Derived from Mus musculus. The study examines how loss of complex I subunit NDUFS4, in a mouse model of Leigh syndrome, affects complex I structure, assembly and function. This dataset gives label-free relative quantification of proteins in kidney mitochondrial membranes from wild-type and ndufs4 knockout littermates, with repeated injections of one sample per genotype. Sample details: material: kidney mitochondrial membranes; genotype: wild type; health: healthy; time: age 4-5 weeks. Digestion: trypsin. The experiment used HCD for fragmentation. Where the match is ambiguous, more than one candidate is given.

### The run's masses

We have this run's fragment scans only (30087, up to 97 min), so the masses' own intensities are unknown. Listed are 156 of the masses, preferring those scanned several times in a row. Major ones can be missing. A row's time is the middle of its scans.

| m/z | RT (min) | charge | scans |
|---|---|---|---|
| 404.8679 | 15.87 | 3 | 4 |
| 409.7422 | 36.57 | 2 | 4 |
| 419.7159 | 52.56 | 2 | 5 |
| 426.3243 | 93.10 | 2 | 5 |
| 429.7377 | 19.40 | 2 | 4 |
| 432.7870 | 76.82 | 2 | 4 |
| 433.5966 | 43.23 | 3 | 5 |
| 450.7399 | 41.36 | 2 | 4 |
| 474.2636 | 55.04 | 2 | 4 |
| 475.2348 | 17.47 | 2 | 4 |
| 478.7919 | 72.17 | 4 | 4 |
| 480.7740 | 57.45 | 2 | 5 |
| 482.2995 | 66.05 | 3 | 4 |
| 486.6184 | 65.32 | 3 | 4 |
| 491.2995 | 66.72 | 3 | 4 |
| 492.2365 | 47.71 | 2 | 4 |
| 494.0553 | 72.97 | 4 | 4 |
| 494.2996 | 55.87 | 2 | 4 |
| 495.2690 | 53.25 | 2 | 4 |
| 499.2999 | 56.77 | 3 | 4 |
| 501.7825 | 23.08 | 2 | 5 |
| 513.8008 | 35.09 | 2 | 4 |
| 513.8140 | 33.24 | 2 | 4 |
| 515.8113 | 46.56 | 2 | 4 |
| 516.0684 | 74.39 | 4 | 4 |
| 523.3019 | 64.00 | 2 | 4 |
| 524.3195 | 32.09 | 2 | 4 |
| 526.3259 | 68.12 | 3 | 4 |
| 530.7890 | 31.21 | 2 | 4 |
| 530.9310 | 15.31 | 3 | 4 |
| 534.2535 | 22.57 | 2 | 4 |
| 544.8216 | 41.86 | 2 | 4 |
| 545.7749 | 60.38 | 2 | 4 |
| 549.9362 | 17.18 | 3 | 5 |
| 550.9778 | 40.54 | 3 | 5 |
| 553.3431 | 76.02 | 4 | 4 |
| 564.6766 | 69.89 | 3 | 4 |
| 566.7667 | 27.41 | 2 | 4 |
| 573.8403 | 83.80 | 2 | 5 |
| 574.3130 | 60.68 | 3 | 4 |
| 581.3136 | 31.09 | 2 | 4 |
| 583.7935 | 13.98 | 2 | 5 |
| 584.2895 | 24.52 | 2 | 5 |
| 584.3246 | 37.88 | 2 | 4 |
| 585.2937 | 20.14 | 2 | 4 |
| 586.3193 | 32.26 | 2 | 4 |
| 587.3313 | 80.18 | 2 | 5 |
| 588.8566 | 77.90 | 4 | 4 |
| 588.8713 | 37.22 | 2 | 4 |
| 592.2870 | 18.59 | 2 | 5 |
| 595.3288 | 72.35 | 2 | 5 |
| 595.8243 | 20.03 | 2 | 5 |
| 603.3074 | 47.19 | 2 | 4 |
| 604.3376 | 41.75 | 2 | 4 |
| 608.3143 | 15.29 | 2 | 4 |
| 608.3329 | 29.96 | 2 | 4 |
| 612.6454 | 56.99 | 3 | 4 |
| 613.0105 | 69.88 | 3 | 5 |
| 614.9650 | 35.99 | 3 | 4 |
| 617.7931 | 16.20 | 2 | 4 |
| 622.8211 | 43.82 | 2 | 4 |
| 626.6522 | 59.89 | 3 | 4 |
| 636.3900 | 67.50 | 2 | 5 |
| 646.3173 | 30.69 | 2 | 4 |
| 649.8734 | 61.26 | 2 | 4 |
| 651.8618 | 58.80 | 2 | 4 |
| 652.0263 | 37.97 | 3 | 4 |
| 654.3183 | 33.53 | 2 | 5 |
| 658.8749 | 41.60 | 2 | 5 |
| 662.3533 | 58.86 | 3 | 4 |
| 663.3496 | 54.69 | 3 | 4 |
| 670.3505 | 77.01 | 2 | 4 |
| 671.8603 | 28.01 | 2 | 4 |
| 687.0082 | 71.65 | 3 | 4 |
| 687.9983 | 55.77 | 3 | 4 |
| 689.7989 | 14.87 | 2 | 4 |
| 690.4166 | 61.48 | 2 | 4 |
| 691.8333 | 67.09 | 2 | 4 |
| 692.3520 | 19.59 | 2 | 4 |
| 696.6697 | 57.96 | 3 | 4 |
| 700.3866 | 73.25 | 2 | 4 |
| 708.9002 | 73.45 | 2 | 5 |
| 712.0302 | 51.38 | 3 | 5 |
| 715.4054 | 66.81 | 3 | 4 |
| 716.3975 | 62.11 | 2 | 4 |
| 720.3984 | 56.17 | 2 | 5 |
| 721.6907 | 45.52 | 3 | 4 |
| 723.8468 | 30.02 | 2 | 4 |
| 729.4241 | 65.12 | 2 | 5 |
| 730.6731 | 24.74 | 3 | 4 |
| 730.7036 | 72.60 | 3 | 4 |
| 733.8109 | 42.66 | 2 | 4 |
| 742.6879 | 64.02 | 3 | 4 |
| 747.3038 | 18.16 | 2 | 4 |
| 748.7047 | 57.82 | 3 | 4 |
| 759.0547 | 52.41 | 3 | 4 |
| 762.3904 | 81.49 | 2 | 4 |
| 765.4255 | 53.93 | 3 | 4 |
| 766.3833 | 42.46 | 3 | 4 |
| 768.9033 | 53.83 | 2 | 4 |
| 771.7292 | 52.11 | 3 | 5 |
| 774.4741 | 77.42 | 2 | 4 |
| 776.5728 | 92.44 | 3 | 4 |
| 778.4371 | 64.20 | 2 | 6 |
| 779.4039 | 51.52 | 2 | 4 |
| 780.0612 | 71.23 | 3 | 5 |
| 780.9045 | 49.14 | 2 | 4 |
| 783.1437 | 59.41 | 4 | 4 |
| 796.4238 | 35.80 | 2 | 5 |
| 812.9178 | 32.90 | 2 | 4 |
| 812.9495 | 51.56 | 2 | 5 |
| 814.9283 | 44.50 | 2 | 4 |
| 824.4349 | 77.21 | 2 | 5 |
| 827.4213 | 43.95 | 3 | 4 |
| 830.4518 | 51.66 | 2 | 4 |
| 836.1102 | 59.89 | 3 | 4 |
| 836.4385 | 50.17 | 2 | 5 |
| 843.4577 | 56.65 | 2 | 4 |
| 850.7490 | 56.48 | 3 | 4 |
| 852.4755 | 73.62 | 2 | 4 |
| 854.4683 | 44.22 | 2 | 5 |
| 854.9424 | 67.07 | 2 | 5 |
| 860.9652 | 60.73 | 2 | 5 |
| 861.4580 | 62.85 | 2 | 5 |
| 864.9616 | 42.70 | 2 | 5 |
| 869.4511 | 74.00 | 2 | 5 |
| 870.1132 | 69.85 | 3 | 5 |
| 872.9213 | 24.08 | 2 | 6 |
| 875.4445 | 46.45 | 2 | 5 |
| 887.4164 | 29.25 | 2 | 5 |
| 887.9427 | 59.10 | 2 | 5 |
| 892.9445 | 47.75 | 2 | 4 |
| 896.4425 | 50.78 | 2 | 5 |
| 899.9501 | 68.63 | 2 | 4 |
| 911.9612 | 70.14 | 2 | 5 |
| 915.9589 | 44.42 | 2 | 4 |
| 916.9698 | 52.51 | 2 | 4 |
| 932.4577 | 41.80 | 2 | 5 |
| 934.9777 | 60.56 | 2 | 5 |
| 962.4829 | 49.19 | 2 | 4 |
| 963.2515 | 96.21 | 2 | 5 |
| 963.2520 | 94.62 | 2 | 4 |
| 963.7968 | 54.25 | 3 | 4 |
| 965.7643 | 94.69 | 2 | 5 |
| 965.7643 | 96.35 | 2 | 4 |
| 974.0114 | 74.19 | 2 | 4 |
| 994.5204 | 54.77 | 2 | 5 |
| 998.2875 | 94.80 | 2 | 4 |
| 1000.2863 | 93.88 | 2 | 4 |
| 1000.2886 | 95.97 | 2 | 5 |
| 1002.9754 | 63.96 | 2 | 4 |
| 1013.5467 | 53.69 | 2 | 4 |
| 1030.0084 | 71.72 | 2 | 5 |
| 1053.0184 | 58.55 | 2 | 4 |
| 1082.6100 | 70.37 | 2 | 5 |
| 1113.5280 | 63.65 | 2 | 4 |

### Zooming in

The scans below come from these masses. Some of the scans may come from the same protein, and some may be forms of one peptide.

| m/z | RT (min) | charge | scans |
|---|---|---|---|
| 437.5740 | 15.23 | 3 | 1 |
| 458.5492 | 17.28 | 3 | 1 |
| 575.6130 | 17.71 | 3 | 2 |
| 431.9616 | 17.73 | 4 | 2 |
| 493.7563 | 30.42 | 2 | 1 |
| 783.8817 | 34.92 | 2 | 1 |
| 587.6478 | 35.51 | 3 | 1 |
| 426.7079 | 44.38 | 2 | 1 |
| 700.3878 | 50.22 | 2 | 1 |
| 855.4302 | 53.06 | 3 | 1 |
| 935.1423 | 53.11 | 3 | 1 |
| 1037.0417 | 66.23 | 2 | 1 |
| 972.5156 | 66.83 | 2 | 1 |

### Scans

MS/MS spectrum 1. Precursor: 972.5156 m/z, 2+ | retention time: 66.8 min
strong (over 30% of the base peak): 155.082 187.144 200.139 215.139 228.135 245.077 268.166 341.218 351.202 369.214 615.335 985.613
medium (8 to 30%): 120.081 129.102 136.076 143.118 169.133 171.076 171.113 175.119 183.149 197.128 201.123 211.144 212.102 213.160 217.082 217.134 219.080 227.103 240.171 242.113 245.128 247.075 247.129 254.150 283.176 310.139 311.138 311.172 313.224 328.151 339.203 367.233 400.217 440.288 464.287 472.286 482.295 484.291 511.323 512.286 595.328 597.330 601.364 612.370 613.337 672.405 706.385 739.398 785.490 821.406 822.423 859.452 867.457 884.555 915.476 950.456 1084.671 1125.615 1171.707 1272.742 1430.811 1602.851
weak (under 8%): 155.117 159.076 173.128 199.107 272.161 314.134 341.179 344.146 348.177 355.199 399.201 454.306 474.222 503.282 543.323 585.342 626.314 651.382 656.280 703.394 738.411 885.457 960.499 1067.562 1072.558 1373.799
Interpreted peaks:
mz,ion
247.129,y2 +ID
348.177,y3 +T
615.335,y6 +PGI
859.452,y8 +PF
960.499,y9 +T
228.135,b2 +NI
341.218,b3 +L
440.288,b4 +V
511.323,b5 +A
612.370,b6 +T
885.457,b9 +GSE
597.330,y6-H2O
651.382,b7-H2O
738.411,b8-H2O
739.398,b8-NH3
867.457,b9-H2O
1067.562,b11-H2O
200.139,a2
313.224,a3
254.150,internal VAT-H2O
268.166,internal PGI
272.161,internal VAT
369.214,internal PGIT
399.201,internal PFPG
482.295,internal PGITI
512.286,internal PFPGI
613.337,internal PFPGIT
120.081,imm. F
Matches: {"NILVATGSEVTPFPGITID": 0.99}

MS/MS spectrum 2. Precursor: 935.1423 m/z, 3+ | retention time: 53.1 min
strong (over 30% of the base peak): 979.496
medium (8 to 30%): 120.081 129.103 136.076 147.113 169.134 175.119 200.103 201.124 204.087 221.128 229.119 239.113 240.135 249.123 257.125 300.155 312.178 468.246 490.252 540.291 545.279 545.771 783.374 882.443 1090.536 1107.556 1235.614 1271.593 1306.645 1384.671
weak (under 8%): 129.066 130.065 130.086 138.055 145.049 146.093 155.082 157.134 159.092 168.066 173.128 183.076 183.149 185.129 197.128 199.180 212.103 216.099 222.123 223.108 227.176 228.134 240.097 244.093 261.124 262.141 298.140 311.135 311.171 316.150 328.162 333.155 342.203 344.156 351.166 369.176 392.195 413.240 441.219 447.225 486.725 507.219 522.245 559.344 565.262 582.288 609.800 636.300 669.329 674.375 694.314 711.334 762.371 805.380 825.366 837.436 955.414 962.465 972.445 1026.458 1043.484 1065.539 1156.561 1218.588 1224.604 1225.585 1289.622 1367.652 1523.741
Interpreted peaks:
mz,ion
175.119,y1 +R
312.178,y2 +H
441.219,y3 +E
540.291,y4 +V
669.329,y5 +E
783.374,y6 +N
392.195,y6++
882.443,y7 +V
979.496,y8 +P
490.252,y8++
1107.556,y9 +Q
1235.614,y10 +Q
1306.645,y11 +A
240.135,b2 +[Gln->pyro-Glu]-QK
369.176,b3 +E
468.246,b4 +V
582.288,b5 +N
711.334,b6 +E
825.366,b7 +N
972.445,b8 +F
486.725,b8++
1043.484,b9 +A
522.245,b9++
1156.561,b10 +I
1271.593,b11 +D
636.300,b11++
1384.671,b12 +L
962.465,y8-NH3
1090.536,y9-NH3
545.279,y9-H2O++
545.771,y9-NH3++
1218.588,y10-NH3
609.800,y10-NH3++
1289.622,y11-NH3
222.123,b2-H2O
223.108,b2-NH3
351.166,b3-H2O
565.262,b5-NH3
694.314,b6-NH3
955.414,b8-NH3
1026.458,b9-NH3
1367.652,b12-NH3
157.134,internal AI-CO
169.134,internal PV-CO
185.129,internal AI
197.128,internal PV
199.180,internal LI-CO
200.103,internal AQ
201.124,internal EV-CO
216.099,internal NE-CO
227.176,internal LI
229.119,internal EV
244.093,internal NE
257.125,internal QQ
300.155,internal AID
311.171,internal PVN
328.162,internal AQQ
333.155,internal NFA
342.203,internal IDL
413.240,internal AIDL
447.225,internal FAID
120.081,imm. F
Matches: {"[Gln->pyro-Glu]-QKEVNENFAIDLIAQQPVNEVEHR": 0.99}

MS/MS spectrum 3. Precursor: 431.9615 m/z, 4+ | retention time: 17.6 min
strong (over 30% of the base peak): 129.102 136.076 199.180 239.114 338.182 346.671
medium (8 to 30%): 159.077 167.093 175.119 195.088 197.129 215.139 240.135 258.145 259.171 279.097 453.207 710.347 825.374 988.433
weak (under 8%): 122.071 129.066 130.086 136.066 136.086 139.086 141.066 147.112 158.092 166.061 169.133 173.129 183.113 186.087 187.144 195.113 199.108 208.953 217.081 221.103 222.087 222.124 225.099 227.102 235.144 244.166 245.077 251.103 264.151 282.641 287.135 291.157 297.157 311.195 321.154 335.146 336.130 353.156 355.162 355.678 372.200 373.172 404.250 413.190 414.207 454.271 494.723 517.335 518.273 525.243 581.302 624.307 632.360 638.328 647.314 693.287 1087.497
Interpreted peaks:
mz,ion
175.119,y1 +R
338.182,y2 +Y
453.207,y3 +D
581.302,y4 +K
291.157,y4++
710.347,y5 +E
355.678,y5++
825.374,y6 +D
413.190,y6++
988.433,y7 +Y
494.723,y7++
1087.497,y8 +V
215.139,b2 +IT
638.328,b6
158.092,y1-NH3
321.154,y2-NH3
282.641,y4-NH3++
346.671,y5-H2O++
197.129,b2-H2O
187.144,a2
141.066,internal TG-H2O
159.077,internal TG
186.087,internal GQ
217.081,internal DE-CO
221.103,internal TH-H2O
239.114,internal TH
240.135,internal EK-H2O
245.077,internal DE
251.103,internal YD-CO
258.145,internal EK
279.097,internal YD
287.135,internal TGQ
355.162,internal DEK-H2O
373.172,internal DEK
136.076,imm. Y
Matches: {"ITHTGQVYDEKDYR": 0.99}

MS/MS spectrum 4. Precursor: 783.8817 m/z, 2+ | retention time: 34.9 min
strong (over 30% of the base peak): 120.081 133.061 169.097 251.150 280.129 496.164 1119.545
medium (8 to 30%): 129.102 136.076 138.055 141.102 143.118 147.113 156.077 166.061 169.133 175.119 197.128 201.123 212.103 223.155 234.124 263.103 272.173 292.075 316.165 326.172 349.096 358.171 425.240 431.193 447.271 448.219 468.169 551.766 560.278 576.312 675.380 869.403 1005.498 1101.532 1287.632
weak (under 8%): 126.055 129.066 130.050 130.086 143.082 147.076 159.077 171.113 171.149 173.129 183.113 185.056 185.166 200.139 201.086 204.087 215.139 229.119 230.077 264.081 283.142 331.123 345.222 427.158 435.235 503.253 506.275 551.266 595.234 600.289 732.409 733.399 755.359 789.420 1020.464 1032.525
Interpreted peaks:
mz,ion
133.061,y1 +N
280.129,y2 +F
448.219,y4 +PA
251.150,b2 +LH
447.271,b4 +PV
576.312,b5 +E
675.380,b6 +V
732.409,b7 +G
789.420,b8 +G
1005.498,b10 +TD
503.253,b10++
1119.545,b11 +N
560.278,b11++
1287.632,b13 +PA
263.103,y2-NH3
431.193,y4-NH3
1101.532,b11-H2O
551.266,b11-H2O++
551.766,b11-NH3++
600.289,b12-NH3++
223.155,a2
141.102,internal PA-CO
159.077,internal GT
169.097,internal PA
169.133,internal PV-CO
197.128,internal PV
201.123,internal VE-CO
212.103,internal NP
229.119,internal VE
230.077,internal DN
283.142,internal NPA
316.165,internal PAF
326.172,internal PVE
331.123,internal TDN
425.240,internal PVEV
120.081,imm. F
Matches: {"LHPVEVGGTDNPAFN": 0.99}

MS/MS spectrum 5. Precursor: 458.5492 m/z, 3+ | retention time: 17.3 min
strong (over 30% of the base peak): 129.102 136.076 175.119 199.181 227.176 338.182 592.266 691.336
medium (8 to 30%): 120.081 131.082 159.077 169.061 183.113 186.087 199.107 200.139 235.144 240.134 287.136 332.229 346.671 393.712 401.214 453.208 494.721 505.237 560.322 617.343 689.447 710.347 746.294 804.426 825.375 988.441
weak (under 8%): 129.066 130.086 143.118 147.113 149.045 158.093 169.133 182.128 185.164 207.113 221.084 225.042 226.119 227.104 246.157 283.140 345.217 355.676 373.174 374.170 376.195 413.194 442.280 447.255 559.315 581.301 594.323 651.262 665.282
Against scan 3, the neutral mass is about 351.19 Da lighter. Recurring here: scan 3's y3, y4, y5, y5++, y6, y6++, y7 and y7++. Shifted by that mass: that scan's b6 to 287.136 (b3 here).
Interpreted peaks:
mz,ion
175.119,y1 +R
338.182,y2 +Y
453.208,y3 +D
227.104,y3++
581.301,y4 +K
710.347,y5 +E
355.676,y5++
825.375,y6 +D
413.194,y6++
988.441,y7 +Y
494.721,y7++
159.077,b2 +TG
287.136,b3 +Q
158.093,y1-NH3
346.671,y5-H2O++
131.082,a2
373.174,internal DEK
136.076,imm. Y
Matches: {"TGQVYDEKDYR": 0.99}

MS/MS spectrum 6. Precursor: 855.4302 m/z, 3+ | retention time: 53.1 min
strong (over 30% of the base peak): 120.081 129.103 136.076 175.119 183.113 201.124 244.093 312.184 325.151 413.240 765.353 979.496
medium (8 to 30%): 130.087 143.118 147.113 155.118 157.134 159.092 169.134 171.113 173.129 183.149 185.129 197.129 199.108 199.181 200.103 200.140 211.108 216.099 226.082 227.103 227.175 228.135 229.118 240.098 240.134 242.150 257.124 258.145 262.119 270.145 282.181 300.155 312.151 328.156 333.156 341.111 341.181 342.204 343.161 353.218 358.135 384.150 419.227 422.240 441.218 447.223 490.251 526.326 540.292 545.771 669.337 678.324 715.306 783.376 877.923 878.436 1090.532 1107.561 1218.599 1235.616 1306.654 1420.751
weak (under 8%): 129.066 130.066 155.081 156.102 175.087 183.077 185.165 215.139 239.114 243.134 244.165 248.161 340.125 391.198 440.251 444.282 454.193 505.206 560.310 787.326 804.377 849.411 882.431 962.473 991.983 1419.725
Relative to scan 2, this peptide measures about 239.14 Da lighter. The peaks in common include that scan's y5, y6, y7, y8, y8++, y9, y10 and y11. Shifted by that mass: scan 2's b5 to 343.161 (b3 here).
Interpreted peaks:
mz,ion
175.119,y1 +R
441.218,y3 +EH
540.292,y4 +V
669.337,y5 +E
783.376,y6 +N
882.431,y7 +V
979.496,y8 +P
490.251,y8++
1107.561,y9 +Q
1235.616,y10 +Q
1306.654,y11 +A
1419.725,y12 +I
229.118,b2 +EV
343.161,b3 +N
765.353,y6-H2O
962.473,y8-NH3
1090.532,y9-NH3
545.771,y9-NH3++
1218.599,y10-NH3
211.108,b2-H2O
325.151,b3-H2O
454.193,b4-H2O
715.306,b6-H2O
787.326,b7-NH3
201.124,a2
300.155,internal AID
333.156,internal NFA
340.125,internal NEN-H2O
342.204,internal IDL
358.135,internal NEN
413.240,internal AIDL
447.223,internal FAID
505.206,internal NENF
120.081,imm. F
Matches: {"EVNENFAIDLIAQQPVNEVEHR": 0.99}

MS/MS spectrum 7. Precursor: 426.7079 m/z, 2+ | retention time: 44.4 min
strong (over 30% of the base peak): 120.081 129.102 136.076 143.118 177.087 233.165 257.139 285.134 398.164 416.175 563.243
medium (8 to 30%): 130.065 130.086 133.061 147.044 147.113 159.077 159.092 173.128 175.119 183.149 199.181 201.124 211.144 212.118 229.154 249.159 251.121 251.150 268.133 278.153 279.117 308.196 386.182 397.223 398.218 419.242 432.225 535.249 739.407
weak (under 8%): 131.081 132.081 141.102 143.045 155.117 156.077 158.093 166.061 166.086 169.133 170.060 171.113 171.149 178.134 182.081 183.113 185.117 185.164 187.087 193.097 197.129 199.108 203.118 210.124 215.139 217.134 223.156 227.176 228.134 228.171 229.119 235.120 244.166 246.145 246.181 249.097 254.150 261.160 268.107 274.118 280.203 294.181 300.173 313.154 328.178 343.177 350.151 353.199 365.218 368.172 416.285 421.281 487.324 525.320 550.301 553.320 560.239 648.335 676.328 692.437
Interpreted peaks:
mz,ion
177.087,y2 +SA
285.134,b2 +HF
416.175,b3 +M
563.243,b4 +F
676.328,b5 +L
159.077,y2-H2O
398.164,b3-H2O
257.139,a2
535.249,a4
648.335,a5
120.081,imm. F
Matches: {"HFMFLSA": 0.80, "something unlisted": 0.20}

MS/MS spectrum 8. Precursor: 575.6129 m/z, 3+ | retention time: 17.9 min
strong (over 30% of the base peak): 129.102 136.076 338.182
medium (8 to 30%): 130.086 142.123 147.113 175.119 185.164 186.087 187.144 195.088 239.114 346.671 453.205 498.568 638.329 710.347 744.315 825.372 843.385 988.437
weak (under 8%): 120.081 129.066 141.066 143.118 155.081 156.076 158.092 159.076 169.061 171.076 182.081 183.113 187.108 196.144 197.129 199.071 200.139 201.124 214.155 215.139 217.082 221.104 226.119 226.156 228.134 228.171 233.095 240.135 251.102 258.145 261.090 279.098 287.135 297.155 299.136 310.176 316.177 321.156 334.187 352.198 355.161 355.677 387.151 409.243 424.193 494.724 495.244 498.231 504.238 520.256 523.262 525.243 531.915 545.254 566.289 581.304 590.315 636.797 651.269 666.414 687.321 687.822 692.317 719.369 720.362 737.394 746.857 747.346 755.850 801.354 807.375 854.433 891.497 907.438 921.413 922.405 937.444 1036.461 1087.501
Same neutral mass as scan 3, at another charge and at about the same time. Recurring here: scan 3's y3, y4, y5, y5++, y6, y7, y7++ and y8.
Interpreted peaks:
mz,ion
175.119,y1 +R
338.182,y2 +Y
453.205,y3 +D
581.304,y4 +K
710.347,y5 +E
355.677,y5++
825.372,y6 +D
988.437,y7 +Y
494.724,y7++
1087.501,y8 +V
636.797,y10++ +GQ
687.321,y11++ +T
755.850,y12++ +H
504.238,y12+++
215.139,b2 +IT
352.198,b3 +H
638.329,b6 +TGQ
737.394,b7 +V
158.092,y1-NH3
321.156,y2-NH3
346.671,y5-H2O++
197.129,b2-H2O
334.187,b3-H2O
720.362,b7-NH3
187.144,a2
141.066,internal TG-H2O
159.076,internal TG
186.087,internal GQ
200.139,internal QV-CO
221.104,internal TH-H2O
228.134,internal QV
239.114,internal TH
240.135,internal EK-H2O
251.102,internal YD-CO
258.145,internal EK
279.098,internal YD
287.135,internal TGQ
424.193,internal HTGQ
136.076,imm. Y
687.822,y11++ M+1
Matches: {"ITHTGQVYDEKDYR": 0.99}

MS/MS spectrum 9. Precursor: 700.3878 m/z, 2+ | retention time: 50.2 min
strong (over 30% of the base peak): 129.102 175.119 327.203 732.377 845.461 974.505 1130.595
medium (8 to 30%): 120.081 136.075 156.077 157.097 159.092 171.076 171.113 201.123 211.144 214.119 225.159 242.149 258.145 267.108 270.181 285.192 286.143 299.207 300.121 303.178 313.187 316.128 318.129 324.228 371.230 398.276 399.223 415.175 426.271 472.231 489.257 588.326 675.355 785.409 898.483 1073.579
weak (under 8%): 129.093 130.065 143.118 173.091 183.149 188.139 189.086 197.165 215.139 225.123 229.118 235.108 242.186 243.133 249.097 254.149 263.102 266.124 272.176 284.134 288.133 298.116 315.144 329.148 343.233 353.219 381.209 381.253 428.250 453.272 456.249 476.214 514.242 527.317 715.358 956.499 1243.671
Interpreted peaks:
mz,ion
175.119,y1 +R
303.178,y2 +Q
489.257,y3 +W
588.326,y4 +V
675.355,y5 +S
732.377,y6 +G
845.461,y7 +L
974.505,y8 +E
1073.579,y9 +V
1130.595,y10 +G
1243.671,y11 +I
157.097,b2 +GV
270.181,b3 +I
327.203,b4 +G
426.271,b5 +V
472.231,y3-NH3
715.358,y6-NH3
956.499,y8-H2O
129.102,a2
242.186,a3
299.207,a4
398.276,a5
143.118,internal IG-CO
171.113,internal IG
201.123,internal VE-CO
215.139,internal EL-CO
225.123,internal EL-H2O
229.118,internal VE
243.133,internal EL
258.145,internal LGS
315.144,internal WQ
399.223,internal IGVE
159.092,imm. W
Matches: {"GVIGVELGSVWQR": 0.99}

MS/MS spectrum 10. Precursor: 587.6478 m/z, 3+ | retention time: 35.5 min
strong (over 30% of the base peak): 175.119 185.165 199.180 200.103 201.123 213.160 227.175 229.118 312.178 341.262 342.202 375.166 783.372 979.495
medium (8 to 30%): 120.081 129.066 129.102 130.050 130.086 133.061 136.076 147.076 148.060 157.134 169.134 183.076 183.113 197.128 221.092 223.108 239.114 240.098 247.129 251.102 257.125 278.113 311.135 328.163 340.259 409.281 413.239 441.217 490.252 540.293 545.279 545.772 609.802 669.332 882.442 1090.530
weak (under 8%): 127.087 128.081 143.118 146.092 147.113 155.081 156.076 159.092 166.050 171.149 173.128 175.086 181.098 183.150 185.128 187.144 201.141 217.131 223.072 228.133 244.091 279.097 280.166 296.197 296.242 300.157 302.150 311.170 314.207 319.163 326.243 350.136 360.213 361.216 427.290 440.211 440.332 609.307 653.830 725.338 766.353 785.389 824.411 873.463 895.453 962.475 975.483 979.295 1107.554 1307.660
Relative to scan 6, this peptide measures about 803.35 Da lighter. Shared peaks include that scan's y3, y4, y5, y6, y7, y8, y8++ and y9.
Interpreted peaks:
mz,ion
175.119,y1 +R
312.178,y2 +H
441.217,y3 +E
540.293,y4 +V
669.332,y5 +E
783.372,y6 +N
882.442,y7 +V
979.495,y8 +P
490.252,y8++
1107.554,y9 +Q
653.830,y11++ +AQ
229.118,b2 +ID
342.202,b3 +L
766.353,y6-NH3
962.475,y8-NH3
1090.530,y9-NH3
545.279,y9-H2O++
545.772,y9-NH3++
609.307,y10-H2O++
609.802,y10-NH3++
201.123,a2
314.207,a3
311.170,internal PVN
328.163,internal AQQ
413.239,internal DLIA
440.211,internal PVNE
Matches: {"IDLIAQQPVNEVEHR": 0.99}

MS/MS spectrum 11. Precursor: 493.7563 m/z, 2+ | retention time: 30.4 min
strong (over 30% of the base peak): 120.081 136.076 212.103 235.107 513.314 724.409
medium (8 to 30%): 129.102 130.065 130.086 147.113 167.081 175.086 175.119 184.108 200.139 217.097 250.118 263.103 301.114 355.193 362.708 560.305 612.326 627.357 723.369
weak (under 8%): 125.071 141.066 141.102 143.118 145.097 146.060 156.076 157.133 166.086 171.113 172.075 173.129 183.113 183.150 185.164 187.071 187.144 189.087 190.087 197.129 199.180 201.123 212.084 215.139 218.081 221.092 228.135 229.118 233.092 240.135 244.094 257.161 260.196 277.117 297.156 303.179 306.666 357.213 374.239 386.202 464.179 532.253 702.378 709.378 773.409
Interpreted peaks:
mz,ion
175.119,y1 +R
303.179,y2 +Q
513.314,y4 +PL
257.161,y4++
627.357,y5 +N
724.409,y6 +P
362.708,y6++
263.103,b2 +FD
235.107,a2
184.108,internal PN-CO
212.103,internal PN
120.081,imm. F
Matches: {"FDPNPLQR": 0.95}

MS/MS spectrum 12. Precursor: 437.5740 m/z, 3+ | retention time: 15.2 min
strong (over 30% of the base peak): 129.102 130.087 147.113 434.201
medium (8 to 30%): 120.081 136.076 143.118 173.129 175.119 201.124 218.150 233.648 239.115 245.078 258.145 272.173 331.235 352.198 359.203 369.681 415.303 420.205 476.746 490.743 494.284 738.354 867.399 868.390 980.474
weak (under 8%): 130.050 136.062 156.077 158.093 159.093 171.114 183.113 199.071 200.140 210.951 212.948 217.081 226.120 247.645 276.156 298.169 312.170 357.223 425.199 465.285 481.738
Interpreted peaks:
mz,ion
147.113,y1 +K
218.150,y2 +A
331.235,y3 +L
201.124,b2 +SI
357.223,b3 +R
494.284,b4 +H
247.645,b4++
312.170,b5++ +E
738.354,b6 +D
369.681,b6++
867.399,b7 +E
434.201,b7++
980.474,b8 +L
490.743,b8++
129.102,y1-H2O
130.087,y1-NH3
200.140,y2-H2O
183.113,b2-H2O
425.199,b7-H2O++
481.738,b8-H2O++
173.129,a2
217.081,internal ED-CO
245.078,internal ED
Matches: {"SIRHEDELLAK": 0.99}

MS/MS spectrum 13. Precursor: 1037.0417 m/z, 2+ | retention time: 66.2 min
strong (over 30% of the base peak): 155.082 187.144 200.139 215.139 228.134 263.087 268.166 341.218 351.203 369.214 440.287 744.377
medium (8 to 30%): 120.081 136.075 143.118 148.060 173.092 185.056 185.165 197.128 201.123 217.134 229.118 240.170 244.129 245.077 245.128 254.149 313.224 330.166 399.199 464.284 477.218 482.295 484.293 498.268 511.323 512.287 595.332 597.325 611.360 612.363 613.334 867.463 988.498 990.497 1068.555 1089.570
Compared with scan 1, the neutral mass is about 129.05 Da heavier. Recurring here: scan 1's b2, b3, b4 and b5. Shifted by that mass: scan 1's y3 to 477.218 (y4 here), y6 to 744.377 (y7 here), y8 to 988.498 (y9 here).
Interpreted peaks:
mz,ion
148.060,y1 +E
263.087,y2 +D
477.218,y4 +TI
744.377,y7 +PGI
988.498,y9 +PF
228.134,b2 +NI
341.218,b3 +L
440.287,b4 +V
511.323,b5 +A
245.077,y2-H2O
867.463,b9-H2O
1068.555,b11-NH3
200.139,a2
313.224,a3
155.082,internal PG
173.092,internal AT
187.144,internal IT-CO
197.128,internal IT-H2O
201.123,internal VT
215.139,internal IT
217.134,internal PF-CO
229.118,internal EV
245.128,internal PF
268.166,internal PGI
330.166,internal EVT
369.214,internal PGIT
399.199,internal PFPG
482.295,internal PGITI
512.287,internal PFPGI
597.325,internal PGITID
613.334,internal PFPGIT
120.081,imm. F
Matches: {"NILVATGSEVTPFPGITIDE": 0.99}

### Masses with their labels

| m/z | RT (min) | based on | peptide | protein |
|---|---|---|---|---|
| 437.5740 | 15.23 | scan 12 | SIRHEDELLAK | Myh9 |
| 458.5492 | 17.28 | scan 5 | TGQVYDEKDYR | Ndufs6 |
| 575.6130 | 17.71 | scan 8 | ITHTGQVYDEKDYR | Ndufs6 |
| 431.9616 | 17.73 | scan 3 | ITHTGQVYDEKDYR | Ndufs6 |
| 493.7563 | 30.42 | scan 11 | FDPNPLQR | Slc5a8 |
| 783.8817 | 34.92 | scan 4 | LHPVEVGGTDNPAFN | Slc5a8 |
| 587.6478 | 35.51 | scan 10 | IDLIAQQPVNEVEHR | Ndufs6 |
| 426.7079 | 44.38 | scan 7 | HFMFLSA (uncertain) | Ndufs5, if the peptide is right |
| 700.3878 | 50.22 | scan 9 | GVIGVELGSVWQR | Dld |
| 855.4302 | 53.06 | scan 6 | EVNENFAIDLIAQQPVNEVEHR | Ndufs6 |
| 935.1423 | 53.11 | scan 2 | [Gln->pyro-Glu]-QKEVNENFAIDLIAQQPVNEVEHR | Ndufs6 |
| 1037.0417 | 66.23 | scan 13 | NILVATGSEVTPFPGITIDE | Dld |
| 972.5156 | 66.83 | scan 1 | NILVATGSEVTPFPGITID | Dld |

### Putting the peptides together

- Scans 1, 9 and 13: 3 peptides of Dihydrolipoyl dehydrogenase, mitochondrial (Dld, O08749). These scans cover residues 178-197 and 222-234 of its 509 residues.
- Scans 2, 3, 5, 6, 8 and 10: 5 peptides of NADH dehydrogenase [ubiquinone] iron-sulfur protein 6, mitochondrial (Ndufs6, P52503). These scans cover residues 31-44 and 52-75 of its 116 residues.
- Scans 4 and 11: 2 peptides of Sodium-coupled monocarboxylate transporter 1 (Slc5a8, Q8BYF6). These scans cover residues 232-239 and 579-593 of its 611 residues.